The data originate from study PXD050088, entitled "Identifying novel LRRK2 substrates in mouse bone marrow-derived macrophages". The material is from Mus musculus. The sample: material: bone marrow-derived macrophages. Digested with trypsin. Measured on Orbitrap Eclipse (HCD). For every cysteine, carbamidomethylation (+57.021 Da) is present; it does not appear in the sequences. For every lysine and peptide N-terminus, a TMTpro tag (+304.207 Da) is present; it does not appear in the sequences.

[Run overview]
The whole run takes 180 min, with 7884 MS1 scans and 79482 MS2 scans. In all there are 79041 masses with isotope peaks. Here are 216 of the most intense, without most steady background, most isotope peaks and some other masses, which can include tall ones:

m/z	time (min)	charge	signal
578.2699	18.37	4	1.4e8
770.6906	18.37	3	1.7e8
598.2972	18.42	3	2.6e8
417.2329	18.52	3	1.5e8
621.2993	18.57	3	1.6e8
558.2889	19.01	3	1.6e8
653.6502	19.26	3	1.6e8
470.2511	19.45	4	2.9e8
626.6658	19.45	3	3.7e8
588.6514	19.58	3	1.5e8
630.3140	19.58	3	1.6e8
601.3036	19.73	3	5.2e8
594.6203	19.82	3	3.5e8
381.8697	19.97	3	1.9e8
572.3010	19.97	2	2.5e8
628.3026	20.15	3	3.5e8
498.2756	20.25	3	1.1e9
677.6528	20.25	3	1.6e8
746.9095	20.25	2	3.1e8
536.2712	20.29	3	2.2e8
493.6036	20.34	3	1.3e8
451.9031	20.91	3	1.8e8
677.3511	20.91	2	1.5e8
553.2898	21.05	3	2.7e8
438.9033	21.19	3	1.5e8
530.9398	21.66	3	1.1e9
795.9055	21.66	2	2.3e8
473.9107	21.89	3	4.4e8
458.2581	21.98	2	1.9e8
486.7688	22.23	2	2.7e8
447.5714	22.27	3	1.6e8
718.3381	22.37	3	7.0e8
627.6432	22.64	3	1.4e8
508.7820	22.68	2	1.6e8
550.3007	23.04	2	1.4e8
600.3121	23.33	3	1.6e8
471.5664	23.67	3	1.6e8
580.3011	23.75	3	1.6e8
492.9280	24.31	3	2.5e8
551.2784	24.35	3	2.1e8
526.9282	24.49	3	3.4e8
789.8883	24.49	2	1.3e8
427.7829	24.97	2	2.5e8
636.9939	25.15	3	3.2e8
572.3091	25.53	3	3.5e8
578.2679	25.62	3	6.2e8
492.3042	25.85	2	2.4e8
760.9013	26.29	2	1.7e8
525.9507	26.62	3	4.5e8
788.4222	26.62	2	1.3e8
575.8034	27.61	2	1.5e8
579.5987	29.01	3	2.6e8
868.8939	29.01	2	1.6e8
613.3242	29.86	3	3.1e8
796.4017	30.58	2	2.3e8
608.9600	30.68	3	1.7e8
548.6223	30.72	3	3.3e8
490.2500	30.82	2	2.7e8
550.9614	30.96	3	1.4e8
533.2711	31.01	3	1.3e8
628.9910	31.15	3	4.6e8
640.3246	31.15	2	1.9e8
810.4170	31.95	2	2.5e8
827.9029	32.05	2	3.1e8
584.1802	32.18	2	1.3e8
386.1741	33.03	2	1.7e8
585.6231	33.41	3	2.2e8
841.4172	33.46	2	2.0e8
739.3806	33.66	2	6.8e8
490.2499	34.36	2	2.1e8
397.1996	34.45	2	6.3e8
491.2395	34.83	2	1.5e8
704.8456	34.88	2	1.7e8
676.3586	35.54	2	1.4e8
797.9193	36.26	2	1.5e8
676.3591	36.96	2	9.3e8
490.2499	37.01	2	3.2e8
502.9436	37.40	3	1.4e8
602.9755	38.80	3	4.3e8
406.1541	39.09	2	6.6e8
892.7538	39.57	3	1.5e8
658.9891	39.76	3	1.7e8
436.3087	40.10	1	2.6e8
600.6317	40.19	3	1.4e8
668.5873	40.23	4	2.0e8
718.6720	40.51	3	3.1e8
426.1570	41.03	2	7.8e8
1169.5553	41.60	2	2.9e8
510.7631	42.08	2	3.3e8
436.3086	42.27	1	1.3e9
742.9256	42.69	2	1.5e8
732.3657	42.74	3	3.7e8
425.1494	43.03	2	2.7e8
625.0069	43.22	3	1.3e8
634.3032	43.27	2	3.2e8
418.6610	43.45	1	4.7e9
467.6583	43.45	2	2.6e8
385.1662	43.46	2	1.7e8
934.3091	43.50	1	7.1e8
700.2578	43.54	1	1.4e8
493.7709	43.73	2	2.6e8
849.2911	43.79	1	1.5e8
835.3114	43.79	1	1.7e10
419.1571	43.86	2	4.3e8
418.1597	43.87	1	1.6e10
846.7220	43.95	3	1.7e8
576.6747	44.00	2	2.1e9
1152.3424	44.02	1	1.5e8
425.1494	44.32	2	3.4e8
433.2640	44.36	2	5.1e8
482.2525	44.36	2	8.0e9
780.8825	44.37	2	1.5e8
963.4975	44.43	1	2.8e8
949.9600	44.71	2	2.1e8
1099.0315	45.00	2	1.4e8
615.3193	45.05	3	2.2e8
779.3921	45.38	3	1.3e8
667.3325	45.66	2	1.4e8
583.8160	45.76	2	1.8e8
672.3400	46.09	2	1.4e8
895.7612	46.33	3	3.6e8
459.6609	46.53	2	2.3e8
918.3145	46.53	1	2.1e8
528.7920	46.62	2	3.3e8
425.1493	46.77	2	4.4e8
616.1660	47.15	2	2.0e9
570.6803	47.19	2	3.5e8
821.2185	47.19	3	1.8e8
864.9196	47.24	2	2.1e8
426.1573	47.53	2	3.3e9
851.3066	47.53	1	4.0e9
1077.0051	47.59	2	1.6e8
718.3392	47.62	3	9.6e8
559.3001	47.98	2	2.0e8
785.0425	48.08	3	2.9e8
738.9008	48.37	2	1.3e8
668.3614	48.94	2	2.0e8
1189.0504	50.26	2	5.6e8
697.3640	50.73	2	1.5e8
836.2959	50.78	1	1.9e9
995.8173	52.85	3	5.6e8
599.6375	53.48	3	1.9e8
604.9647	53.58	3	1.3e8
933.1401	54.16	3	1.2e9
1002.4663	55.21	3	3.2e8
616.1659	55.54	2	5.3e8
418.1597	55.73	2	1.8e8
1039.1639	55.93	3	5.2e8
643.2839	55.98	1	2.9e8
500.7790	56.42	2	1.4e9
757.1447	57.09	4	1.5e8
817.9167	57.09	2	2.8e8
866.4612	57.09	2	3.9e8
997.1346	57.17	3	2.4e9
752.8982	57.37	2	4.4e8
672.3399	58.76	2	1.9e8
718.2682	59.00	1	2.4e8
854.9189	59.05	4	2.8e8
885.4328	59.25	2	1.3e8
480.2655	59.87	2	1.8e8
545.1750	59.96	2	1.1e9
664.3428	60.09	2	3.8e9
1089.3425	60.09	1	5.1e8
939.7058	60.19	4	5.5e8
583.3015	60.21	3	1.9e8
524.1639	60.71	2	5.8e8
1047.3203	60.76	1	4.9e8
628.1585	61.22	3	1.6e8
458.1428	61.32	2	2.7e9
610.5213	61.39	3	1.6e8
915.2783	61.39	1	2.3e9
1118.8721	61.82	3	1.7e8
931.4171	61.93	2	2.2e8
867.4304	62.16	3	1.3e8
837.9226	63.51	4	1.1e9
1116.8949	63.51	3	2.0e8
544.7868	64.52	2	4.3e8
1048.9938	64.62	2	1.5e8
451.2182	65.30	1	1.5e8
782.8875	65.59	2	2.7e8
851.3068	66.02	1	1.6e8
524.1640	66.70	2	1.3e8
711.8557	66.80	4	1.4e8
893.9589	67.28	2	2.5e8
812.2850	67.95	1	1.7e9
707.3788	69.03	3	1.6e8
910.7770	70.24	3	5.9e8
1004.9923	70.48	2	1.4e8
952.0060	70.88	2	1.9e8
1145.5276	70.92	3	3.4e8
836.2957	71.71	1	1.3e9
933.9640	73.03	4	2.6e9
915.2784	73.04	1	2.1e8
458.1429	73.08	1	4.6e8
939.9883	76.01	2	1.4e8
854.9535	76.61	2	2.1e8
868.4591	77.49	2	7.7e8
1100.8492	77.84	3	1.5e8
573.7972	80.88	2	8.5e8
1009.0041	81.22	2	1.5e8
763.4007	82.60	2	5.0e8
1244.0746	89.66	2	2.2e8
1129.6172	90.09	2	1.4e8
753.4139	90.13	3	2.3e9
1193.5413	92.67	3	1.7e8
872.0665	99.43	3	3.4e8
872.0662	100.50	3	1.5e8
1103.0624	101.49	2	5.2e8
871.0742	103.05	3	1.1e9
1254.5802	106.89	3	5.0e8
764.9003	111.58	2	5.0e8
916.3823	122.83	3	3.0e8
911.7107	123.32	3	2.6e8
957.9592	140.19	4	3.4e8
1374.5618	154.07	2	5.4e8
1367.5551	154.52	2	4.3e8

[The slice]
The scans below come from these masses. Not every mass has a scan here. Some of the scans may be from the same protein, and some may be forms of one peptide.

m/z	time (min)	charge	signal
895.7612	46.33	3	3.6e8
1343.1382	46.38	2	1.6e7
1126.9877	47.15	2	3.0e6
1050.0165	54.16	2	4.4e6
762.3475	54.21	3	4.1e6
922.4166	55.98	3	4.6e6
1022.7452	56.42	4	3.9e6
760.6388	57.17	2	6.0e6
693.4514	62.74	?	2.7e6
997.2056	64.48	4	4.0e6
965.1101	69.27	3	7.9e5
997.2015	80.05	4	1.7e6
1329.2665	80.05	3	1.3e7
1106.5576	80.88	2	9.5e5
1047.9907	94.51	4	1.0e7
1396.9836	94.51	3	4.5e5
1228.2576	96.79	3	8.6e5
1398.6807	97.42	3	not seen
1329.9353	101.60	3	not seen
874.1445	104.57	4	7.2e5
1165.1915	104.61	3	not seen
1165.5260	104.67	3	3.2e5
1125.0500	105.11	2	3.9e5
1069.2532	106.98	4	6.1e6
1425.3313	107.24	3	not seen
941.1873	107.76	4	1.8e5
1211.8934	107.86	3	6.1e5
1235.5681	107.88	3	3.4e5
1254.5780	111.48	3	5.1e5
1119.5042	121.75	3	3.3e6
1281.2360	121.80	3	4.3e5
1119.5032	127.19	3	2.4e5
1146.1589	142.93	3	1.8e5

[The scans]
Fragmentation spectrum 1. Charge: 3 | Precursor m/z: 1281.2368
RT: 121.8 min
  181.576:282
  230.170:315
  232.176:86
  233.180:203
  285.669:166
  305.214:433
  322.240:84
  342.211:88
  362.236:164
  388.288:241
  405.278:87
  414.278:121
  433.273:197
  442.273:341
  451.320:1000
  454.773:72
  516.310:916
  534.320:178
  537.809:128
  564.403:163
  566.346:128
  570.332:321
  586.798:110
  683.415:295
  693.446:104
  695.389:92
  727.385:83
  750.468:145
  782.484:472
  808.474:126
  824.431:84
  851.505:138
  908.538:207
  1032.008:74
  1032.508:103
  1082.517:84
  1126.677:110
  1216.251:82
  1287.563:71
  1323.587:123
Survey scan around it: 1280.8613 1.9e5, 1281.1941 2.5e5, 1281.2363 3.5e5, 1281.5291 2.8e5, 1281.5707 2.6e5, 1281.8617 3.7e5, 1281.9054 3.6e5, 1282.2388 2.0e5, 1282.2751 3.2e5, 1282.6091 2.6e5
Potential peptides:
* GAT(+79.97)PAEDDEDKDIDLFGS(+79.97)DEEEEDK (very likely)
Protein: Elongation factor 1-delta (Eef1d, P57776)
Interpreted peaks: 305.214 -> whole tag | 362.236 -> b1 | 405.278 -> a2 | 433.273 -> b2 | 451.320 -> y1 | 516.310 -> b3-H3PO4 | 566.346 -> y2 | 695.389 -> y3 | 824.431 -> y4 | 1032.008 -> b14-H3PO4^2 | 1032.508 -> b14-H3PO4^2 isotope | 1082.517 -> y6 | 1287.563 -> b10-H3PO4 | 1323.587 -> y9-H3PO4

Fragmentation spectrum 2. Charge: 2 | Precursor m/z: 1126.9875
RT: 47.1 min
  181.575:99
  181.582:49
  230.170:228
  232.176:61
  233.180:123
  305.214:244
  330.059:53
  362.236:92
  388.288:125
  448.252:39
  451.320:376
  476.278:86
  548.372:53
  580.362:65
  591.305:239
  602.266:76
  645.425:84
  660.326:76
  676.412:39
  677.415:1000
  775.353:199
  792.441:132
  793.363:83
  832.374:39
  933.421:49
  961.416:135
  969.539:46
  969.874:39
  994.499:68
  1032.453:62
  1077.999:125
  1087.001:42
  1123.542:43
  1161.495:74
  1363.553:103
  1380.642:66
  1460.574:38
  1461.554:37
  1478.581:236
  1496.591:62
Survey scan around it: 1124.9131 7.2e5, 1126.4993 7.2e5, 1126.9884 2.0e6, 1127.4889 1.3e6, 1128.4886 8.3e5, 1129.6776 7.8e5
Potential peptides:
* GNDS(+79.97)DGEAESDDPEK (near certain)
Protein: Vacuolar protein sorting-associated protein 4B (Vps4b, P46467)
Interpreted peaks: 305.214 -> whole tag | 362.236 -> b1 | 451.320 -> y1 | 476.278 -> b2 | 580.362 -> y2 | 591.305 -> b3 | 660.326 -> b4-H3PO4 | 677.415 -> y3 | 775.353 -> b5-H3PO4 | 792.441 -> y4 | 832.374 -> b6-H3PO4 | 961.416 -> b7-H3PO4 | 994.499 -> y6 | 1032.453 -> b8-H3PO4 | 1077.999 -> precursor-H3PO4^2 | 1123.542 -> y7 | 1161.495 -> b9-H3PO4 | 1363.553 -> b11-H3PO4 | 1380.642 -> y10 | 1478.581 -> b12-H3PO4

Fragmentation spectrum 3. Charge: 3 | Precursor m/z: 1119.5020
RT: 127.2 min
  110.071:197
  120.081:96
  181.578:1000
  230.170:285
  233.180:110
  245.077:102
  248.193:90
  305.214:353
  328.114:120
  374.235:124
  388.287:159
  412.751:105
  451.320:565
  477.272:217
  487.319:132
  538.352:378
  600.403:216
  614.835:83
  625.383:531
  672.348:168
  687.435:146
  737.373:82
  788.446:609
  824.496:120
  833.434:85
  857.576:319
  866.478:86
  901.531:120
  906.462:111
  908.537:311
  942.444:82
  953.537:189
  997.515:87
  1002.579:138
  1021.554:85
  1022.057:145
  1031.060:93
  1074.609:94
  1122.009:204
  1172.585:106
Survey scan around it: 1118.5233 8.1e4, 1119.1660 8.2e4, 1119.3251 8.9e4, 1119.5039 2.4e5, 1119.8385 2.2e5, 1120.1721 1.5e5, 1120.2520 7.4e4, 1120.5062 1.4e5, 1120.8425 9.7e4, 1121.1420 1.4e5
Potential peptides:
* S(+79.97)LLSHEFQDETDT(+79.97)EEETLYSSK (toss-up)
* S(+79.97)LLSHEFQDET(+79.97)DTEEETLYSSK (toss-up)
Localization is not certain.
Protein: Carboxypeptidase D (Cpd, O89001)
Interpreted peaks for the first candidate: 110.071 -> H immonium | 120.081 -> F immonium | 245.077 -> int(DE) | 305.214 -> whole tag | 412.751 -> b5-H3PO4^2 | 451.320 -> y1 | 477.272 -> b6-H3PO4^2 | 487.319 -> b2-H3PO4 | 538.352 -> y2 | 600.403 -> b3-H3PO4 | 614.835 -> b8-H3PO4^2 | 625.383 -> y3 | 672.348 -> b9-H3PO4^2 | 687.435 -> b4-H3PO4 | 788.446 -> y4 | 824.496 -> b5-H3PO4 | 901.531 -> y5 | 953.537 -> b6-H3PO4 | 1002.579 -> y6

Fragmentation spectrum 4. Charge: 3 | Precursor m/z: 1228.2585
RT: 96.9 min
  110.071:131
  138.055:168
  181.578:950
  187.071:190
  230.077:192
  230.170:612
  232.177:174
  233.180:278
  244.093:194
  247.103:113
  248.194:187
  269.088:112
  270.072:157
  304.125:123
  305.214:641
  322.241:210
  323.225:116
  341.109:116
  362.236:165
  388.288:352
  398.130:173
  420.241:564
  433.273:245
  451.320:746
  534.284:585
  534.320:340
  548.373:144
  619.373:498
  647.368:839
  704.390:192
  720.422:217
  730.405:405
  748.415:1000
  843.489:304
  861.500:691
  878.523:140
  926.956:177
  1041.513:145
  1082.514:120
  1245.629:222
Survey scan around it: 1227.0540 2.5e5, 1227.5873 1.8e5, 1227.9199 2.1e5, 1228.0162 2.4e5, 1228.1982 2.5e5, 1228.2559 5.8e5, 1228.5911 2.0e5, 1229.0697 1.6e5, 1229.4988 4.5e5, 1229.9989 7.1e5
Potential peptides:
* GATPAEDDEDKDIDLFGSDEEEEDK as its M+1 isotope (very likely)
Protein: Elongation factor 1-delta (Eef1d, P57776)
Interpreted peaks: 305.214 -> whole tag | 362.236 -> b1 | 433.273 -> b2 | 451.320 -> y1 | 534.320 -> b3 | 926.956 -> b12^2 | 1082.514 -> y6

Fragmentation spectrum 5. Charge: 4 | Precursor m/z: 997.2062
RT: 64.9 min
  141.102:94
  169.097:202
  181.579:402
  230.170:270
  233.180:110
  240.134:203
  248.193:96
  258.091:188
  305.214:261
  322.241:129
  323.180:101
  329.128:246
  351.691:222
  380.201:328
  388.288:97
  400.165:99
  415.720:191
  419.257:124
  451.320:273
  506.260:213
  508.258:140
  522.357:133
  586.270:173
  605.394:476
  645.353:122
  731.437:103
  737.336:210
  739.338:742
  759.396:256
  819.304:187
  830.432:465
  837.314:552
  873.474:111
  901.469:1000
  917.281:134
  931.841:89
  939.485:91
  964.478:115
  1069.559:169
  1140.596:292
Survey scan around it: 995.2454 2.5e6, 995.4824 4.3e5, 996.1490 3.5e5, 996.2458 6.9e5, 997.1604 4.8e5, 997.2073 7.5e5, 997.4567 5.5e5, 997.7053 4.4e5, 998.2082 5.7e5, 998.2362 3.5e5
Potential peptides:
* GGPEGGAAPAAPCAAGSGPADTEM(+15.99)EEVFDHGS(+79.97)PGK (very likely)
Protein: SWI/SNF-related matrix-associated actin-dependent regulator of chromatin subfamily A member 5 (Smarca5, Q91ZW3)
Interpreted peaks: 240.134 -> int(AAP) | 305.214 -> whole tag | 329.128 -> int(APC) | 400.165 -> int(FDH) | 419.257 -> b2 | 451.320 -> y1 | 605.394 -> y3 | 645.353 -> b4 | 731.437 -> y5-H3PO4 | 759.396 -> b6 | 830.432 -> b7 | 873.474 -> a8 | 901.469 -> b8 | 1069.559 -> b10 | 1140.596 -> b11

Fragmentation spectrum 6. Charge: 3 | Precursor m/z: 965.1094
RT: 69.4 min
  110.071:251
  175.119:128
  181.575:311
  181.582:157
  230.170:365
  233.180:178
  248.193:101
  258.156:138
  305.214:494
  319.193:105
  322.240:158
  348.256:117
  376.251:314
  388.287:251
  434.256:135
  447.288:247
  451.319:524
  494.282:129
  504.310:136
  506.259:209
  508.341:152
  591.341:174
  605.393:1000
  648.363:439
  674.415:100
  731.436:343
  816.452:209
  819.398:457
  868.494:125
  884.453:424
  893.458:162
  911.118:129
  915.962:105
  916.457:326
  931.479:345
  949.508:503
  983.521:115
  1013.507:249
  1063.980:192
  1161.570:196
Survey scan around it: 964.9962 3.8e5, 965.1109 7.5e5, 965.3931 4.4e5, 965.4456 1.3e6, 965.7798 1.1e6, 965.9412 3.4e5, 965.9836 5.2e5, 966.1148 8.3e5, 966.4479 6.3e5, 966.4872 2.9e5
Potential peptides:
* AAGSGPADTEM(+15.99)EEVFDHGS(+79.97)PGK (near certain)
Protein: SWI/SNF-related matrix-associated actin-dependent regulator of chromatin subfamily A member 5 (Smarca5, Q91ZW3)
Interpreted peaks: 110.071 -> H immonium | 305.214 -> whole tag | 348.256 -> a1 | 376.251 -> b1 | 447.288 -> b2 | 451.319 -> y1 | 504.310 -> b3 | 508.341 -> y2 | 591.341 -> b4 | 605.393 -> y3 | 648.363 -> b5 | 674.415 -> y4-H3PO4 | 731.436 -> y5-H3PO4 | 816.452 -> b7 | 868.494 -> y6-H3PO4 | 931.479 -> b8 | 983.521 -> y7-H3PO4 | 1161.570 -> b10

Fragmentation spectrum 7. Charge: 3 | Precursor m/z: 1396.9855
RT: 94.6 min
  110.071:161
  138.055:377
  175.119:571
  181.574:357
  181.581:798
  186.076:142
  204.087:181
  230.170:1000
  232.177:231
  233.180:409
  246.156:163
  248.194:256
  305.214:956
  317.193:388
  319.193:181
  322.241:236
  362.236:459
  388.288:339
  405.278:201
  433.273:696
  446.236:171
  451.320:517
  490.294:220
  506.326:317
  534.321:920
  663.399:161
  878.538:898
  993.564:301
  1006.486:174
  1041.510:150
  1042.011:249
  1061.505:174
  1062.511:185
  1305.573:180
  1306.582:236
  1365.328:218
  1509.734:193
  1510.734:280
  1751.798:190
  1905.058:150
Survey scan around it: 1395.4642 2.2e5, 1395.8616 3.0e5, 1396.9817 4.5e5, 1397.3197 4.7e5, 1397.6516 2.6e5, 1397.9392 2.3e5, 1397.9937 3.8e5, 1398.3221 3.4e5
Potential peptides:
* GATPAEDDEDKDIDLFGS(+79.97)DEEEEDKEAAR (very likely)
Protein: Elongation factor 1-delta (Eef1d, P57776)
Interpreted peaks: 175.119 -> y1 | 246.156 -> y2 | 305.214 -> whole tag | 317.193 -> y3 | 362.236 -> b1 | 405.278 -> a2 | 433.273 -> b2 | 446.236 -> y4 | 506.326 -> a3 | 534.321 -> b3 | 878.538 -> y5 | 993.564 -> y6 | 1061.505 -> b8 | 1062.511 -> b8 isotope | 1305.573 -> b10 | 1306.582 -> b10 isotope | 1509.734 -> y10 | 1510.734 -> y10 isotope

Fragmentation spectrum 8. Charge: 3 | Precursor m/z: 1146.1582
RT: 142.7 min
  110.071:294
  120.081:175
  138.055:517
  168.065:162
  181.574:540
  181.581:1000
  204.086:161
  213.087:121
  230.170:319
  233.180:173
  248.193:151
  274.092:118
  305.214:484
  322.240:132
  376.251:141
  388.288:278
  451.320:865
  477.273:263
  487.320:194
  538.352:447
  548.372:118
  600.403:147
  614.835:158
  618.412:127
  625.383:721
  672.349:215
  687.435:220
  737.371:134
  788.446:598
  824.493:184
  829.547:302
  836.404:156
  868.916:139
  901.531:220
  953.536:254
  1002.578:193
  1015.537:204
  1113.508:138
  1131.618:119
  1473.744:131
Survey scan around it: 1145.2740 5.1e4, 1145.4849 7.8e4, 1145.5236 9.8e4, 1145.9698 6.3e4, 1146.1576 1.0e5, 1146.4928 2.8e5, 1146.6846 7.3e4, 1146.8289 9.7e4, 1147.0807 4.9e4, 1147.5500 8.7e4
Potential peptides:
* S(+79.97)LLSHEFQDET(+79.97)DT(+79.97)EEETLYSSK (likely)
* SLLS(+79.97)HEFQDET(+79.97)DT(+79.97)EEETLYSSK (long shot)
Localization is not certain.
Protein: Carboxypeptidase D (Cpd, O89001)
Interpreted peaks for the first candidate: 110.071 -> H immonium | 120.081 -> F immonium | 305.214 -> whole tag | 451.320 -> y1 | 477.273 -> b6-H3PO4^2 | 487.320 -> b2-H3PO4 | 538.352 -> y2 | 600.403 -> b3-H3PO4 | 614.835 -> b8-H3PO4^2 | 625.383 -> y3 | 672.349 -> b9-H3PO4^2 | 687.435 -> b4-H3PO4 | 788.446 -> y4 | 824.493 -> b5-H3PO4 | 901.531 -> y5 | 953.536 -> b6-H3PO4 | 1002.578 -> y6 | 1113.508 -> precursor-H3PO4^3 | 1131.618 -> y7

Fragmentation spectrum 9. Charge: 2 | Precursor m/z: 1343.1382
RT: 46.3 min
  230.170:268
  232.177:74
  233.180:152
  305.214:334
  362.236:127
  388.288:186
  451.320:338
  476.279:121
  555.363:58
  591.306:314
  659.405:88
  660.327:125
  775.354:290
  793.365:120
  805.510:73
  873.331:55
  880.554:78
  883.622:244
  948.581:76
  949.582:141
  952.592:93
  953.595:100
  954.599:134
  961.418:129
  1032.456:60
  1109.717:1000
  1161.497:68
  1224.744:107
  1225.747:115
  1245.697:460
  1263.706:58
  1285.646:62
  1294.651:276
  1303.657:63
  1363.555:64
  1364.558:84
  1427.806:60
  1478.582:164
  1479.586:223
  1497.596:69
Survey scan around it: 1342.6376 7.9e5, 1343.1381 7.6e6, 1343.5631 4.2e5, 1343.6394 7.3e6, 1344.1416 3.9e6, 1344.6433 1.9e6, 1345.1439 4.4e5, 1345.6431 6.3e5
Against scan 2, the neutral mass is about 432.30 Da heavier. The peaks in common include that scan's b1, b2, b3 and y1. Shifted by that mass: scan 2's y3 to 1109.717 (y4 here), y4 to 1224.744 (y5 here).
Potential peptides:
* GNDS(+79.97)DGEAESDDPEKK (near certain)
Protein: Vacuolar protein sorting-associated protein 4B (Vps4b, P46467)
Interpreted peaks: 305.214 -> whole tag | 362.236 -> b1 | 451.320 -> y1 | 476.279 -> b2 | 591.306 -> b3 | 659.405 -> int(PEK) | 660.327 -> b4-H3PO4 | 775.354 -> b5-H3PO4 | 873.331 -> b5 | 883.622 -> y2 | 961.418 -> b7-H3PO4 | 1032.456 -> b8-H3PO4 | 1109.717 -> y4 | 1161.497 -> b9-H3PO4 | 1224.744 -> y5 | 1225.747 -> y5 isotope | 1363.555 -> b11-H3PO4 | 1364.558 -> b11-H3PO4 isotope | 1478.582 -> b12-H3PO4 | 1479.586 -> b12-H3PO4 isotope

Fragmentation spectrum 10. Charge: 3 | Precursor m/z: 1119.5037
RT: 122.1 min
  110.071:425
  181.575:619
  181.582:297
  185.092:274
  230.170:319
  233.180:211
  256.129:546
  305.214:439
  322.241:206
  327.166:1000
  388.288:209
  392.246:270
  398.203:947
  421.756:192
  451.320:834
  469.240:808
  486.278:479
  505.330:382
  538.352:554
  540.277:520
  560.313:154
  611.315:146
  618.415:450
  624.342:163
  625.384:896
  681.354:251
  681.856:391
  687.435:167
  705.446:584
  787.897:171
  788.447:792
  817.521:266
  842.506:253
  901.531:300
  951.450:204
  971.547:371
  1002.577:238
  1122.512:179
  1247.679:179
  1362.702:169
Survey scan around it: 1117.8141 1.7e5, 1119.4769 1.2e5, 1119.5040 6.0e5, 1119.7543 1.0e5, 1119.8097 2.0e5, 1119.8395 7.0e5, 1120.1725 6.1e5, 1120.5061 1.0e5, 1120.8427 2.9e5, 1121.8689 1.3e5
Potential peptides:
* SLLSHEFQDET(+79.97)DT(+79.97)EEETLYSSK (very likely)
Protein: Carboxypeptidase D (Cpd, O89001)
Interpreted peaks: 110.071 -> H immonium | 305.214 -> whole tag | 392.246 -> b1 | 421.756 -> b5^2 | 451.320 -> y1 | 486.278 -> b6^2 | 505.330 -> b2 | 538.352 -> y2 | 618.415 -> b3 | 625.384 -> y3 | 681.354 -> b9^2 | 681.856 -> b9^2 isotope | 687.435 -> b4-H2O | 705.446 -> b4 | 788.447 -> y4 | 842.506 -> b5 | 901.531 -> y5 | 971.547 -> b6 | 1002.577 -> y6

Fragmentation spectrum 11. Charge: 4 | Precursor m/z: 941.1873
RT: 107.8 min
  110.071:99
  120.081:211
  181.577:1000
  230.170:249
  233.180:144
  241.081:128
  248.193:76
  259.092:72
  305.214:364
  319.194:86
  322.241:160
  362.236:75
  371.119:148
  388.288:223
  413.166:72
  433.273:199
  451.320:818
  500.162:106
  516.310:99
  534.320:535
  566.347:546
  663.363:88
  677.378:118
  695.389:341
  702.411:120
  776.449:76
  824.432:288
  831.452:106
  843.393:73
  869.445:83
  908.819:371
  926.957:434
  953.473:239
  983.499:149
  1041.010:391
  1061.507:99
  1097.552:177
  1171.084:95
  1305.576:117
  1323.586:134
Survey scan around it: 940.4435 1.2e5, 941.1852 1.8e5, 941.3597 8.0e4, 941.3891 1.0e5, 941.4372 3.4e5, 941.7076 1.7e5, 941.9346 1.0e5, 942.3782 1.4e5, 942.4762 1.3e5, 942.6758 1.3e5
Against scan 1, this peptide measures about 79.97 Da lighter. Recurring here: that scan's b1, b2, y1, y2, y3 and y4.
Potential peptides:
* GATPAEDDEDKDIDLFGS(+79.97)DEEEEDK (near certain)
Protein: Elongation factor 1-delta (Eef1d, P57776)
Interpreted peaks: 120.081 -> F immonium | 241.081 -> int(EE-H2O) | 259.092 -> int(EE) | 305.214 -> whole tag | 362.236 -> b1 | 413.166 -> int(PAED) | 433.273 -> b2 | 451.320 -> y1 | 516.310 -> b3-H2O | 534.320 -> b3 | 566.347 -> y2 | 663.363 -> int(DKD) | 677.378 -> y3-H2O | 695.389 -> y3 | 702.411 -> b5 | 776.449 -> int(DKDI) | 824.432 -> y4 | 831.452 -> b6 | 869.445 -> b11^2 | 926.957 -> b12^2 | 953.473 -> y5 | 983.499 -> b13^2 | 1041.010 -> b14^2 | 1061.507 -> b8 | 1097.552 -> b15^2 | 1171.084 -> b16^2 | 1305.576 -> b10 | 1323.586 -> y9-H3PO4

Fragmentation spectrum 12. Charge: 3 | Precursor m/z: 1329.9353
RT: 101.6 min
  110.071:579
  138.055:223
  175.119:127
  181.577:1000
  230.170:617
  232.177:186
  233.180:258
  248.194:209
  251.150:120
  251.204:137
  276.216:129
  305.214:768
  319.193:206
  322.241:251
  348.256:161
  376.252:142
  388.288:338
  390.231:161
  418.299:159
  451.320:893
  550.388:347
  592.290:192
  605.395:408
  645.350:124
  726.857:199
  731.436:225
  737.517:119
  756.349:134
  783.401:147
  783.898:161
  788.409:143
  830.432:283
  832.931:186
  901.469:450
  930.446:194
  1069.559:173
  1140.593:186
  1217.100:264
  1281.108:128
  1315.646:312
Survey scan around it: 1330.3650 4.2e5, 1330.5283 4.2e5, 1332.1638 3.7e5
Potential peptides:
* GGPEGGAAPAAPCAAGSGPADTEM(+15.99)EEVFDHGS(+79.97)PGK as its M+2 isotope (toss-up)
Protein: SWI/SNF-related matrix-associated actin-dependent regulator of chromatin subfamily A member 5 (Smarca5, Q91ZW3), if the peptide is right
Interpreted peaks: 110.071 -> H immonium | 305.214 -> whole tag | 451.320 -> y1 | 605.395 -> y3 | 645.350 -> b4 | 731.436 -> y5-H3PO4 | 830.432 -> b7 | 901.469 -> b8 | 1069.559 -> b10 | 1140.593 -> b11

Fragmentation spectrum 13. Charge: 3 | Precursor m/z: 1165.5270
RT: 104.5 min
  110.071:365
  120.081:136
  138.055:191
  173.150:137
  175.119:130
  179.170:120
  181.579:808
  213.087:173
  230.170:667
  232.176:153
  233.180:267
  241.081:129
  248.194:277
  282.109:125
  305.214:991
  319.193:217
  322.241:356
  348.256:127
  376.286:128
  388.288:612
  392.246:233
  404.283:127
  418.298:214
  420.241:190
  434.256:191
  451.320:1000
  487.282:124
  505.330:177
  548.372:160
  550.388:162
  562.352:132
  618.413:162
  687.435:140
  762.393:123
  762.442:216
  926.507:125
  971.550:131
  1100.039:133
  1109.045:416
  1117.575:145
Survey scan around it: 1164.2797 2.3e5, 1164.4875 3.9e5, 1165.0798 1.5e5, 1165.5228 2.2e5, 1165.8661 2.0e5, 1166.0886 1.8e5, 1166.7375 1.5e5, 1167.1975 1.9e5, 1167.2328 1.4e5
Potential peptides:
* SLLS(+79.97)HEFQDETDTEEET(+79.97)LYSSKH as its M+1 isotope (long shot)
* SLLS(+79.97)HEFQDETDT(+79.97)EEETLYSSKH as its M+1 isotope (long shot)
* SLLS(+79.97)HEFQDET(+79.97)DTEEETLYSSKH as its M+1 isotope (long shot)
* SLLSHEFQDET(+79.97)DTEEET(+79.97)LYSSKH as its M+1 isotope (long shot)
Localization is not certain.
Protein: Carboxypeptidase D (Cpd, O89001), if the peptide is right
Interpreted peaks for the first candidate: 110.071 -> H immonium | 120.081 -> F immonium | 305.214 -> whole tag | 392.246 -> b1 | 505.330 -> b2 | 618.413 -> b3 | 687.435 -> b4-H3PO4 | 762.442 -> y4

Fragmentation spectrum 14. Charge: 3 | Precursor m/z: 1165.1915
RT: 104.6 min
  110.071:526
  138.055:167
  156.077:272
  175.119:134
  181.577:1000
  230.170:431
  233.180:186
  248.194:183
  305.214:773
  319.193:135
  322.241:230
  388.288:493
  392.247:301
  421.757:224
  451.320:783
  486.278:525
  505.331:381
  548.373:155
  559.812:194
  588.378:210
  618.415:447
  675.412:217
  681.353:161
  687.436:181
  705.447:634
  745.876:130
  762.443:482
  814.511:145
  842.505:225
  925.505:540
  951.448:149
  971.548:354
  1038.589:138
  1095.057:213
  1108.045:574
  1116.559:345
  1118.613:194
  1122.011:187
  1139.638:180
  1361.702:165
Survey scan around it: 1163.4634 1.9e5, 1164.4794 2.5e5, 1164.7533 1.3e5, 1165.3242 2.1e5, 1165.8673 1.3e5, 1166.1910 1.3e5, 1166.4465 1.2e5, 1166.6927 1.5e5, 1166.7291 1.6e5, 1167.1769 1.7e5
Against scan 10, the neutral mass is about 137.06 Da heavier. Shared peaks include that scan's b2, b3, b4, b5, b5^2, b6, b6^2 and b9^2. Moved by the same mass: scan 10's y1 to 588.378 (y2 here), y2 to 675.412 (y3 here), y3 to 762.443 (y4 here), y4 to 925.505 (y5 here), y5 to 1038.589 (y6 here).
Potential peptides:
* SLLSHEFQDET(+79.97)DT(+79.97)EEETLYSSKH (very likely)
* SLLSHEFQDETDT(+79.97)EEET(+79.97)LYSSKH (long shot)
* SLLSHEFQDET(+79.97)DTEEET(+79.97)LYSSKH (long shot)
Localization is not certain.
Protein: Carboxypeptidase D (Cpd, O89001)
Interpreted peaks for the first candidate: 110.071 -> H immonium | 156.077 -> y1 | 305.214 -> whole tag | 392.247 -> b1 | 421.757 -> b5^2 | 486.278 -> b6^2 | 505.331 -> b2 | 559.812 -> b7^2 | 588.378 -> y2 | 618.415 -> b3 | 675.412 -> y3 | 681.353 -> b9^2 | 687.436 -> b4-H2O | 705.447 -> b4 | 745.876 -> b10^2 | 762.443 -> y4 | 814.511 -> a5 | 842.505 -> b5 | 925.505 -> y5 | 971.548 -> b6 | 1038.589 -> y6 | 1118.613 -> b7 | 1139.638 -> y7 | 1361.702 -> b9

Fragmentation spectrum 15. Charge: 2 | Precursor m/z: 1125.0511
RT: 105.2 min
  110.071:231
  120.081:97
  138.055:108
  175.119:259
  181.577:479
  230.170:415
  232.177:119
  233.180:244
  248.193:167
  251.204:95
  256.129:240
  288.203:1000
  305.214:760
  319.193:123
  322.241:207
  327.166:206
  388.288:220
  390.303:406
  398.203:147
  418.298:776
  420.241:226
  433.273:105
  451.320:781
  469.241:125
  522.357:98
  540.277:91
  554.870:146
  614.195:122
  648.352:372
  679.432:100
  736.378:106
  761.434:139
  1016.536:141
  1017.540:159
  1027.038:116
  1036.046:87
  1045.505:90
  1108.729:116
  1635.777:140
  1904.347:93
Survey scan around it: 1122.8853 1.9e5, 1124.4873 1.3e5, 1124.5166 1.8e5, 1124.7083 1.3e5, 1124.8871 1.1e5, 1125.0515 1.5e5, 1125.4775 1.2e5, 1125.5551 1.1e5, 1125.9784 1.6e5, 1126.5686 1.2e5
Potential peptides:
* DIDLFGSDEEEEDK (very likely)
Protein: Elongation factor 1-delta (Eef1d, P57776)
Interpreted peaks: 120.081 -> F immonium | 305.214 -> whole tag | 420.241 -> b1 | 451.320 -> y1 | 648.352 -> b3 | 761.434 -> b4

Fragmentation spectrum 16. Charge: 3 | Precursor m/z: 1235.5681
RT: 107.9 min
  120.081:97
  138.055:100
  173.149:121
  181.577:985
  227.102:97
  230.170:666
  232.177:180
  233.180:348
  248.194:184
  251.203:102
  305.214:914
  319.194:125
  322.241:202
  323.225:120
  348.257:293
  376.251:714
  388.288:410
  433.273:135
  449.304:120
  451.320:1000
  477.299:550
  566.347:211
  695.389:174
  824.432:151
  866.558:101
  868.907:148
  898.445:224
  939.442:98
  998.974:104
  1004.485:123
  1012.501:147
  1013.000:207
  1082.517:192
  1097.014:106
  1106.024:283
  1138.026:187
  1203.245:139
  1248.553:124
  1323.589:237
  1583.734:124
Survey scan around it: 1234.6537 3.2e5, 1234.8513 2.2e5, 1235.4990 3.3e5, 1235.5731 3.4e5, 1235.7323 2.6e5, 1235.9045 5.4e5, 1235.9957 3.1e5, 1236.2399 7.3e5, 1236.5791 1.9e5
Against scan 11, the neutral mass is about 57.04 Da lighter. Recurring here: scan 11's y1, y2, y3 and y4. Shifted by that mass, divided by the ion's charge: scan 11's b8 to 1004.485 (b7 here), b10 to 1248.553 (b9 here), b12^2 to 898.445 (b11^2 here), b14^2 to 1012.501 (b13^2 here).
Potential peptides:
* ATPAEDDEDKDIDLFGS(+79.97)DEEEEDK (near certain)
Protein: Elongation factor 1-delta (Eef1d, P57776)
Interpreted peaks: 120.081 -> F immonium | 305.214 -> whole tag | 348.257 -> a1 | 376.251 -> b1 | 449.304 -> a2 | 451.320 -> y1 | 477.299 -> b2 | 566.347 -> y2 | 695.389 -> y3 | 824.432 -> y4 | 898.445 -> b11^2 | 1004.485 -> b7 | 1012.501 -> b13^2 | 1013.000 -> b13^2 isotope | 1082.517 -> y6 | 1248.553 -> b9 | 1323.589 -> y9-H3PO4 | 1583.734 -> y11-H3PO4

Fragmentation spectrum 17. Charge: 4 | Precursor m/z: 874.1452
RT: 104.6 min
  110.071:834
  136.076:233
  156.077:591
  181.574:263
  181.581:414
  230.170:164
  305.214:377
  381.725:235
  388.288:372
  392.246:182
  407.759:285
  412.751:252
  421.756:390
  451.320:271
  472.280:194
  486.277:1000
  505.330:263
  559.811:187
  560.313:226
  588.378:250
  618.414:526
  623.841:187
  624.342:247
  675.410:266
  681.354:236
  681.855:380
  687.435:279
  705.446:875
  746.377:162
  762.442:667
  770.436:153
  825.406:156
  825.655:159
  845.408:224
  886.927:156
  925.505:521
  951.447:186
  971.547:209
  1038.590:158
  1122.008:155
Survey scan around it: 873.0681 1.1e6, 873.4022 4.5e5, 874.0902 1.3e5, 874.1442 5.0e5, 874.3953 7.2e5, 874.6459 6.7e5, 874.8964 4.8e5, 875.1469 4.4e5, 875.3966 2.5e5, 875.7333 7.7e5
Potential peptides:
* SLLSHEFQDET(+79.97)DTEEET(+79.97)LYSSKH (toss-up)
* SLLSHEFQDETDT(+79.97)EEET(+79.97)LYSSKH (long shot)
* SLLSHEFQDET(+79.97)DT(+79.97)EEETLYSSKH (long shot)
Localization is not certain.
Protein: Carboxypeptidase D (Cpd, O89001)
Interpreted peaks for the first candidate: 110.071 -> H immonium | 136.076 -> Y immonium | 156.077 -> y1 | 305.214 -> whole tag | 381.725 -> y4^2 | 392.246 -> b1 | 412.751 -> b5-H2O^2 | 421.756 -> b5^2 | 486.277 -> b6^2 | 505.330 -> b2 | 559.811 -> b7^2 | 560.313 -> b7^2 isotope | 588.378 -> y2 | 618.414 -> b3 | 623.841 -> b8^2 | 624.342 -> b8^2 isotope | 675.410 -> y3 | 681.354 -> b9^2 | 681.855 -> b9^2 isotope | 687.435 -> b4-H2O | 705.446 -> b4 | 762.442 -> y4 | 770.436 -> int(YSSK) | 925.505 -> y5 | 971.547 -> b6 | 1038.590 -> y6

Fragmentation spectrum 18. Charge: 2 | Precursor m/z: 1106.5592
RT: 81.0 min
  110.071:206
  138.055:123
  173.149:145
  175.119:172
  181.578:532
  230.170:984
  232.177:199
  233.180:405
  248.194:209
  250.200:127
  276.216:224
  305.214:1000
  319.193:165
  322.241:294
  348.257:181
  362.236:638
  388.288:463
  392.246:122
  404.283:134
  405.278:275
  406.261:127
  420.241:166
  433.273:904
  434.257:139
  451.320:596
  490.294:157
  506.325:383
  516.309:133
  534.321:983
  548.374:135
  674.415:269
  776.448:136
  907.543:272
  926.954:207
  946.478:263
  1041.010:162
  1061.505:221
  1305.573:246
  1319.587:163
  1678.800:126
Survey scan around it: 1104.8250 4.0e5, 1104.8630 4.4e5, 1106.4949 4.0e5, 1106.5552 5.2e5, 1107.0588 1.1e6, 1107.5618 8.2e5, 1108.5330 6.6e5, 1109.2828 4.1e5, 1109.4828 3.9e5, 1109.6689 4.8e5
Relative to scan 11, this peptide measures about 1549.62 Da lighter. The peaks in common include scan 11's b1, b2, b3, b8, b10, b12^2 and b14^2.
Potential peptides:
* GATPAEDDEDKDIDL (near certain)
Protein: Elongation factor 1-delta (Eef1d, P57776)
Interpreted peaks: 305.214 -> whole tag | 362.236 -> b1 | 405.278 -> a2 | 433.273 -> b2 | 506.325 -> a3 | 516.309 -> b3-H2O | 534.321 -> b3 | 776.448 -> int(DKDI) | 907.543 -> y5 | 926.954 -> b12^2 | 946.478 -> b7 | 1041.010 -> b14^2 | 1061.505 -> b8 | 1305.573 -> b10 | 1678.800 -> y12

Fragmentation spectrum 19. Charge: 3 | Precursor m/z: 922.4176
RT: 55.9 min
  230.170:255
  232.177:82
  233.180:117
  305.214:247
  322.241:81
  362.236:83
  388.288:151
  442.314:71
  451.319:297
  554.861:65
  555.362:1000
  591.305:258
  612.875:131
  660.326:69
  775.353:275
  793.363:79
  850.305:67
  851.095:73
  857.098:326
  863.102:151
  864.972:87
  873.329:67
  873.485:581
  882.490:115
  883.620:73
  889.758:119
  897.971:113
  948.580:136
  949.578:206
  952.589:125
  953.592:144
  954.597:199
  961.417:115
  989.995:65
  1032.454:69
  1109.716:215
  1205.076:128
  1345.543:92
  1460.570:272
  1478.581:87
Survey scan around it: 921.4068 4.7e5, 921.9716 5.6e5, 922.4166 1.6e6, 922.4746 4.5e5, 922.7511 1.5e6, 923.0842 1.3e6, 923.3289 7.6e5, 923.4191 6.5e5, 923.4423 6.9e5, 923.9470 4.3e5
Compared with scan 9, the neutral mass is about 79.97 Da heavier. The peaks in common include scan 9's b1, b3, b5, y1, y2 and y4.
Potential peptides:
* GNDS(+79.97)DGEAES(+79.97)DDPEKK (near certain)
Protein: Vacuolar protein sorting-associated protein 4B (Vps4b, P46467)
Interpreted peaks: 305.214 -> whole tag | 362.236 -> b1 | 442.314 -> y2^2 | 451.319 -> y1 | 555.362 -> y4^2 | 591.305 -> b3 | 612.875 -> y5^2 | 660.326 -> b4-H3PO4 | 775.353 -> b5-H3PO4 | 873.329 -> b5 | 883.620 -> y2 | 889.758 -> precursor-H3PO4^3 | 897.971 -> y11-H3PO4^2 | 961.417 -> b7-H3PO4 | 1032.454 -> b8-H3PO4 | 1109.716 -> y4

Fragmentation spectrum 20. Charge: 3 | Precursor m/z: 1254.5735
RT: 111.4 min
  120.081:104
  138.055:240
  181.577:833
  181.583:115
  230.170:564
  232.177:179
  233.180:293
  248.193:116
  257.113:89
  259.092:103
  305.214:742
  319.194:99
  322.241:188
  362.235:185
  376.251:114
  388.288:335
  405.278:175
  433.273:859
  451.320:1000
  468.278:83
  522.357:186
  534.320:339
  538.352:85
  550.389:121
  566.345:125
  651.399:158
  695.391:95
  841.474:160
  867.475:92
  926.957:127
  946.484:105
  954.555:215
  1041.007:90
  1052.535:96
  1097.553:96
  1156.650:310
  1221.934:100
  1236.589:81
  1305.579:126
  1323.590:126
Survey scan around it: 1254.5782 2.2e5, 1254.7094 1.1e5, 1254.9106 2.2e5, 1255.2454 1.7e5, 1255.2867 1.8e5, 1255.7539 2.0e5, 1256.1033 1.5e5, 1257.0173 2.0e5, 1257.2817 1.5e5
The same neutral mass as scan 11, in a different charge state, but 4 min later. Shared peaks include that scan's b3, b10, b12^2, b14^2, b15^2, y1, y2 and y3.
Potential peptides:
* GATPAEDDEDKDIDLFGS(+79.97)DEEEEDK (near certain)
Protein: Elongation factor 1-delta (Eef1d, P57776)
Interpreted peaks: 120.081 -> F immonium | 305.214 -> whole tag | 362.235 -> b1 | 405.278 -> a2 | 433.273 -> b2 | 451.320 -> y1 | 534.320 -> b3 | 566.345 -> y2 | 695.391 -> y3 | 926.957 -> b12^2 | 946.484 -> b7 | 1041.007 -> b14^2 | 1097.553 -> b15^2 | 1305.579 -> b10 | 1323.590 -> y9-H3PO4

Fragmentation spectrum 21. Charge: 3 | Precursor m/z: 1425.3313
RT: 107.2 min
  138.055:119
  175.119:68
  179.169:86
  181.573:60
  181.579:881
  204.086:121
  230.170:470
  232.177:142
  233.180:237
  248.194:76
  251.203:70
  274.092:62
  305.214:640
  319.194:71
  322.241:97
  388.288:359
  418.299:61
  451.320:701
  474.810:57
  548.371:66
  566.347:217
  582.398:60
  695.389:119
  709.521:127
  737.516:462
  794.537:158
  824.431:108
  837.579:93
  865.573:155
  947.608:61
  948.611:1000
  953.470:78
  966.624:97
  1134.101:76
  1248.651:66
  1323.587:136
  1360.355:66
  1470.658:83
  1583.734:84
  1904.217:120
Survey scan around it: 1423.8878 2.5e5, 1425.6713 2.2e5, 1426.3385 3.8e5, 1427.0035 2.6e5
Relative to scan 1, this peptide measures about 432.28 Da heavier. Recurring here: that scan's y1, y2, y3 and y4. Shifted by that mass: that scan's b1 to 794.537 (b2 here), b2 to 865.573 (b3 here).
Potential peptides:
* KGAT(+79.97)PAEDDEDKDIDLFGS(+79.97)DEEEEDK (near certain)
Protein: Elongation factor 1-delta (Eef1d, P57776)
Interpreted peaks: 305.214 -> whole tag | 451.320 -> y1 | 474.810 -> b4-H3PO4^2 | 566.347 -> y2 | 695.389 -> y3 | 709.521 -> a1 | 737.516 -> b1 | 794.537 -> b2 | 824.431 -> y4 | 837.579 -> a3 | 865.573 -> b3 | 948.611 -> b4-H3PO4 | 953.470 -> y5 | 1134.101 -> b13-H3PO4^2 | 1323.587 -> y9-H3PO4 | 1470.658 -> y10-H3PO4 | 1583.734 -> y11-H3PO4

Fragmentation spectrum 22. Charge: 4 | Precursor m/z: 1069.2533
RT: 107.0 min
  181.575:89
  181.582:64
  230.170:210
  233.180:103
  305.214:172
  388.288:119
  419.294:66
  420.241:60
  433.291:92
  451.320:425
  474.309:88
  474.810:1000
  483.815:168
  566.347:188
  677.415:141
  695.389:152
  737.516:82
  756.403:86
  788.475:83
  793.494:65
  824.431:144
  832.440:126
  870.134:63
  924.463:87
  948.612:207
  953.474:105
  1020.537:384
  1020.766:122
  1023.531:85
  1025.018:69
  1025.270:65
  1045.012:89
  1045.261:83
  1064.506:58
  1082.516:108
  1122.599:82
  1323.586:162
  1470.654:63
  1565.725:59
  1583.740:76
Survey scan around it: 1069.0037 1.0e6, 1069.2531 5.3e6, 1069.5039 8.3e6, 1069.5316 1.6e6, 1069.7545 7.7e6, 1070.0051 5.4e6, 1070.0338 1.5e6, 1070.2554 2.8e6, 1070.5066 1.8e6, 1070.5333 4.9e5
The same neutral mass as scan 21, in a different charge state and at about the same time. Recurring here: that scan's b1, y1, y2, y3, y4 and y5.
Potential peptides:
* KGAT(+79.97)PAEDDEDKDIDLFGS(+79.97)DEEEEDK (near certain)
Protein: Elongation factor 1-delta (Eef1d, P57776)
Interpreted peaks: 305.214 -> whole tag | 433.291 -> b3^2 | 451.320 -> y1 | 474.810 -> b4-H3PO4^2 | 566.347 -> y2 | 695.389 -> y3 | 737.516 -> b1 | 824.431 -> y4 | 948.612 -> b4-H3PO4 | 953.474 -> y5 | 1064.506 -> y6-H2O | 1082.516 -> y6 | 1323.586 -> y9-H3PO4 | 1470.654 -> y10-H3PO4 | 1565.725 -> y22-H3PO4^2 | 1583.740 -> y11-H3PO4

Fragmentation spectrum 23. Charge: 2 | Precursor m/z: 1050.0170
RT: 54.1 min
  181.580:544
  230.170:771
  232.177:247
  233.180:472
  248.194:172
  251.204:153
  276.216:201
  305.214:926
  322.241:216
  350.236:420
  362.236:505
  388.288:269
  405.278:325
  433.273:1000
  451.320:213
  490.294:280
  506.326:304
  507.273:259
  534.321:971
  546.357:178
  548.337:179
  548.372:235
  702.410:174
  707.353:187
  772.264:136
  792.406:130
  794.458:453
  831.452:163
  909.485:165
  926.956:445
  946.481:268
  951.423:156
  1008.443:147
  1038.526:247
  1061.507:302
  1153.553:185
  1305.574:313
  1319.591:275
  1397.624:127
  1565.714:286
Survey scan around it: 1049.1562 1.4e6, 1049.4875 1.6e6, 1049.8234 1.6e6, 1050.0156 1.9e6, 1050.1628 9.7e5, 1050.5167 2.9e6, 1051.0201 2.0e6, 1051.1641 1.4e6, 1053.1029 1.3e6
Relative to scan 18, this peptide measures about 113.08 Da lighter. The peaks in common include that scan's b1, b2, b3, b7, b8, b10 and b12^2. Moved by the same mass: that scan's y5 to 794.458 (y4 here), y12 to 1565.714 (y11 here).
Potential peptides:
* GATPAEDDEDKDID (near certain)
Protein: Elongation factor 1-delta (Eef1d, P57776)
Interpreted peaks: 305.214 -> whole tag | 362.236 -> b1 | 405.278 -> a2 | 433.273 -> b2 | 506.326 -> a3 | 534.321 -> b3 | 548.337 -> int(DK) | 702.410 -> b5 | 792.406 -> int(DEDK) | 794.458 -> y4 | 831.452 -> b6 | 909.485 -> y5 | 926.956 -> b12^2 | 946.481 -> b7 | 1038.526 -> y6 | 1061.507 -> b8 | 1153.553 -> y7 | 1305.574 -> b10 | 1397.624 -> y9 | 1565.714 -> y11

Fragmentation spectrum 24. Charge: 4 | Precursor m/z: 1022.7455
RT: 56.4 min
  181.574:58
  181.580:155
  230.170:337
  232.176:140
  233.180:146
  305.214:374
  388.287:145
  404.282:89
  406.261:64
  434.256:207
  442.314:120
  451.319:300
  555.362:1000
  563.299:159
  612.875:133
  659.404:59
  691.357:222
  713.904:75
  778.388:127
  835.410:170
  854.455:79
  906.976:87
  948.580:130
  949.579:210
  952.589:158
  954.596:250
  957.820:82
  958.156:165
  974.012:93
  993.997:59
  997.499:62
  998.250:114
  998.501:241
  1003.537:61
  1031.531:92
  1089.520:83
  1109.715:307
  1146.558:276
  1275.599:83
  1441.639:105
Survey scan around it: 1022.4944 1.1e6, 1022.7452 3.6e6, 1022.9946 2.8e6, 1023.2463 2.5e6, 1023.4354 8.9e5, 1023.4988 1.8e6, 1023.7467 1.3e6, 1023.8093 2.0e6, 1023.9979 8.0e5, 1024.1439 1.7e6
Compared with scan 19, this peptide measures about 1322.72 Da heavier. Shared peaks include scan 19's y1, y2^2, y4, y4^2 and y5^2.
Potential peptides:
* EEQSGPVDEKGNDS(+79.97)DGEAESDDPEKK (near certain)
Protein: Vacuolar protein sorting-associated protein 4B (Vps4b, P46467)
Interpreted peaks: 305.214 -> whole tag | 406.261 -> a1 | 434.256 -> b1 | 442.314 -> y2^2 | 451.319 -> y1 | 555.362 -> y4^2 | 563.299 -> b2 | 612.875 -> y5^2 | 659.404 -> int(PEK) | 691.357 -> b3 | 713.904 -> y7^2 | 778.388 -> b4 | 835.410 -> b5 | 854.455 -> b10^2 | 906.976 -> y11^2 | 997.499 -> b13^2 | 998.250 -> precursor-H3PO4^4 | 998.501 -> precursor-H3PO4^4 isotope | 1003.537 -> a7 | 1031.531 -> b7 | 1089.520 -> b15-H3PO4^2 | 1109.715 -> y4 | 1146.558 -> b8 | 1275.599 -> b9

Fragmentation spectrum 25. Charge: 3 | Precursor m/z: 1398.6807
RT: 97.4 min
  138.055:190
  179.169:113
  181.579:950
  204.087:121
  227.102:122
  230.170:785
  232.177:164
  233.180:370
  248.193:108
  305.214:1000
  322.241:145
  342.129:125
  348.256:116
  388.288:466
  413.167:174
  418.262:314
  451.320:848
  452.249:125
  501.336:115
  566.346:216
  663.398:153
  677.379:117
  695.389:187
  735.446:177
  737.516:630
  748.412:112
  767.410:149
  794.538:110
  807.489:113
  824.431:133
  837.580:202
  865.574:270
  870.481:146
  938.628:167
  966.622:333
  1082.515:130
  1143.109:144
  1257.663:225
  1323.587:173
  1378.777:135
Compared with scan 21, this peptide measures about 79.95 Da lighter. The peaks in common include that scan's b1, b2, b3, y1, y2, y3 and y4.
Potential peptides:
* KGATPAEDDEDKDIDLFGS(+79.97)DEEEEDK (very likely)
Protein: Elongation factor 1-delta (Eef1d, P57776)
Interpreted peaks: 305.214 -> whole tag | 413.167 -> int(PAED) | 451.320 -> y1 | 566.346 -> y2 | 677.379 -> y3-H2O | 695.389 -> y3 | 737.516 -> b1 | 794.538 -> b2 | 824.431 -> y4 | 837.580 -> a3 | 865.574 -> b3 | 938.628 -> a4 | 966.622 -> b4 | 1082.515 -> y6 | 1143.109 -> b13^2 | 1323.587 -> y9-H3PO4 | 1378.777 -> b8

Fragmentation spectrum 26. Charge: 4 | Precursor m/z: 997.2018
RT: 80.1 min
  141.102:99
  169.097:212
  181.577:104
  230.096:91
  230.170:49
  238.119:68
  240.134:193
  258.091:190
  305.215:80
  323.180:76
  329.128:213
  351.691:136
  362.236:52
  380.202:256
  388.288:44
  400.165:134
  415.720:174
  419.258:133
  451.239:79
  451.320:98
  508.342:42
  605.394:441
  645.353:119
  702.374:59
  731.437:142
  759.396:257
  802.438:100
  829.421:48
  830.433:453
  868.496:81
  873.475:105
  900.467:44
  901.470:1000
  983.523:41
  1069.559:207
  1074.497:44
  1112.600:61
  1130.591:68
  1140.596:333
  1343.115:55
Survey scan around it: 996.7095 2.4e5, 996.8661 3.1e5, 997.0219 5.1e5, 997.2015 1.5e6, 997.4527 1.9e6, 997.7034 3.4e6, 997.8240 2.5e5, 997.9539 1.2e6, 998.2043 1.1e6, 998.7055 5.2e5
Same precursor as scan 5, but 15 min later. The peaks in common include scan 5's b4, b6, b7, b8, b10, b11, y1 and y3.
Potential peptides:
* GGPEGGAAPAAPCAAGSGPADTEM(+15.99)EEVFDHGS(+79.97)PGK (near certain)
Protein: SWI/SNF-related matrix-associated actin-dependent regulator of chromatin subfamily A member 5 (Smarca5, Q91ZW3)
Interpreted peaks: 141.102 -> int(AP-CO) | 169.097 -> int(AP) | 230.096 -> int(PC-CO) | 240.134 -> int(AAP) | 258.091 -> int(PC) | 305.215 -> whole tag | 329.128 -> int(APC) | 362.236 -> b1 | 400.165 -> int(FDH) | 419.258 -> b2 | 451.320 -> y1 | 508.342 -> y2 | 605.394 -> y3 | 645.353 -> b4 | 702.374 -> b5 | 731.437 -> y5-H3PO4 | 759.396 -> b6 | 802.438 -> a7 | 829.421 -> y5 | 830.433 -> b7 | 868.496 -> y6-H3PO4 | 873.475 -> a8 | 901.470 -> b8 | 983.523 -> y7-H3PO4 | 1069.559 -> b10 | 1074.497 -> y17-H3PO4^2 | 1112.600 -> a11 | 1130.591 -> y8-H3PO4 | 1140.596 -> b11

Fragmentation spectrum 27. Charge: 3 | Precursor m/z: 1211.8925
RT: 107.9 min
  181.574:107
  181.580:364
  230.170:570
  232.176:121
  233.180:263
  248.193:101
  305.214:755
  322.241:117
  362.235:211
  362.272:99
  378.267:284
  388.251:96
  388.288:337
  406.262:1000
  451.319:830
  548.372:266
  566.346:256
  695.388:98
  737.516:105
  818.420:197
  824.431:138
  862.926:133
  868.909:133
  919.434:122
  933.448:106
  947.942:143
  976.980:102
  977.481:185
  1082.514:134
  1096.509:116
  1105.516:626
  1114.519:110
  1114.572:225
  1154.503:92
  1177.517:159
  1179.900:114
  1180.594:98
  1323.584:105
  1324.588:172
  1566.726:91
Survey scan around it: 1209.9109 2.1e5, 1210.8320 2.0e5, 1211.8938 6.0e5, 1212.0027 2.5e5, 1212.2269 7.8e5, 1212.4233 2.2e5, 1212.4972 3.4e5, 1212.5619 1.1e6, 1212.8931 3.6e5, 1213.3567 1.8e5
Against scan 16, this peptide measures about 71.03 Da lighter. Recurring here: scan 16's y1, y2, y3, y4 and y6. Shifted by that mass, divided by the ion's charge: that scan's b2 to 406.262 (b1 here), b7 to 933.448 (b6 here), b9 to 1177.517 (b8 here), b11^2 to 862.926 (b10^2 here), b13^2 to 976.980 (b12^2 here).
Potential peptides:
* TPAEDDEDKDIDLFGS(+79.97)DEEEEDK (near certain)
Protein: Elongation factor 1-delta (Eef1d, P57776)
Interpreted peaks: 305.214 -> whole tag | 378.267 -> a1 | 406.262 -> b1 | 451.319 -> y1 | 566.346 -> y2 | 695.388 -> y3 | 818.420 -> b5 | 824.431 -> y4 | 862.926 -> b10^2 | 933.448 -> b6 | 976.980 -> b12^2 | 977.481 -> b12^2 isotope | 1082.514 -> y6 | 1177.517 -> b8 | 1323.584 -> y9-H3PO4

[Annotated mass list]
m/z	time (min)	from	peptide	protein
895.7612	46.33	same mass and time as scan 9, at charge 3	GNDS(+79.97)DGEAESDDPEKK	Vps4b
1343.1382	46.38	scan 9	GNDS(+79.97)DGEAESDDPEKK	Vps4b
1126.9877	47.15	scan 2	GNDS(+79.97)DGEAESDDPEK	Vps4b
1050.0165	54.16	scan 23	GATPAEDDEDKDID	Eef1d
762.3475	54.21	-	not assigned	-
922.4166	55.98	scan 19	GNDS(+79.97)DGEAES(+79.97)DDPEKK	Vps4b
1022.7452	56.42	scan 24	EEQSGPVDEKGNDS(+79.97)DGEAESDDPEKK	Vps4b
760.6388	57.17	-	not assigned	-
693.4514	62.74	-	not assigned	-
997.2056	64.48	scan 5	GGPEGGAAPAAPCAAGSGPADTEM(+15.99)EEVFDHGS(+79.97)PGK	Smarca5
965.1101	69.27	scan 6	AAGSGPADTEM(+15.99)EEVFDHGS(+79.97)PGK	Smarca5
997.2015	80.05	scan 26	GGPEGGAAPAAPCAAGSGPADTEM(+15.99)EEVFDHGS(+79.97)PGK	Smarca5
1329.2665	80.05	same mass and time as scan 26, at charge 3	GGPEGGAAPAAPCAAGSGPADTEM(+15.99)EEVFDHGS(+79.97)PGK	Smarca5
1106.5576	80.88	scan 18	GATPAEDDEDKDIDL	Eef1d
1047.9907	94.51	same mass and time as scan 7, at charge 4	GATPAEDDEDKDIDLFGS(+79.97)DEEEEDKEAAR	Eef1d
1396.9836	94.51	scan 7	GATPAEDDEDKDIDLFGS(+79.97)DEEEEDKEAAR	Eef1d
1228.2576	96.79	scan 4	GATPAEDDEDKDIDLFGSDEEEEDK as its M+1 isotope	Eef1d
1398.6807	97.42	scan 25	KGATPAEDDEDKDIDLFGS(+79.97)DEEEEDK	Eef1d
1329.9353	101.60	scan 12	GGPEGGAAPAAPCAAGSGPADTEM(+15.99)EEVFDHGS(+79.97)PGK as its M+2 isotope (uncertain)	Smarca5, if the peptide is right
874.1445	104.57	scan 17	SLLSHEFQDET(+79.97)DTEEET(+79.97)LYSSKH (site uncertain)	Cpd
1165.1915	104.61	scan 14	SLLSHEFQDET(+79.97)DT(+79.97)EEETLYSSKH (site uncertain)	Cpd
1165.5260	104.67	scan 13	SLLS(+79.97)HEFQDETDTEEET(+79.97)LYSSKH as its M+1 isotope (only a guess)	Cpd, if the peptide is right
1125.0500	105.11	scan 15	DIDLFGSDEEEEDK	Eef1d
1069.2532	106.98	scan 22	KGAT(+79.97)PAEDDEDKDIDLFGS(+79.97)DEEEEDK	Eef1d
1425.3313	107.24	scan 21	KGAT(+79.97)PAEDDEDKDIDLFGS(+79.97)DEEEEDK	Eef1d
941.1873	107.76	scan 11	GATPAEDDEDKDIDLFGS(+79.97)DEEEEDK	Eef1d
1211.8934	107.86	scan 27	TPAEDDEDKDIDLFGS(+79.97)DEEEEDK	Eef1d
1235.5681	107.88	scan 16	ATPAEDDEDKDIDLFGS(+79.97)DEEEEDK	Eef1d
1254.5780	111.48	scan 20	GATPAEDDEDKDIDLFGS(+79.97)DEEEEDK	Eef1d
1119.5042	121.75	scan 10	SLLSHEFQDET(+79.97)DT(+79.97)EEETLYSSK	Cpd
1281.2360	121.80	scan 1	GAT(+79.97)PAEDDEDKDIDLFGS(+79.97)DEEEEDK	Eef1d
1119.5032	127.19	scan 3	S(+79.97)LLSHEFQDETDT(+79.97)EEETLYSSK (site uncertain)	Cpd
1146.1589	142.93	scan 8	S(+79.97)LLSHEFQDET(+79.97)DT(+79.97)EEETLYSSK (site uncertain)	Cpd

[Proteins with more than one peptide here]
- Scans 1, 4, 7, 11, 15, 16, 18, 20, 21, 22, 23, 25 and 27: 8 peptides of Elongation factor 1-delta (Eef1d, P57776). These scans cover residues 144-173 of its 281 residues.
- Scans 2, 9, 19 and 24: 3 peptides of Vacuolar protein sorting-associated protein 4B (Vps4b, P46467). These scans cover residues 89-114 of its 444 residues.
- Scans 3, 8, 10, 14 and 17: 2 peptides of Carboxypeptidase D (Cpd, O89001). These scans cover residues 1355-1377 of its 1377 residues. Scan 13 may belong here too.
- Scans 5, 6 and 26: 2 peptides of SWI/SNF-related matrix-associated actin-dependent regulator of chromatin subfamily A member 5 (Smarca5, Q91ZW3). These scans cover residues 34-68 of its 1051 residues. Scan 12 may belong here too.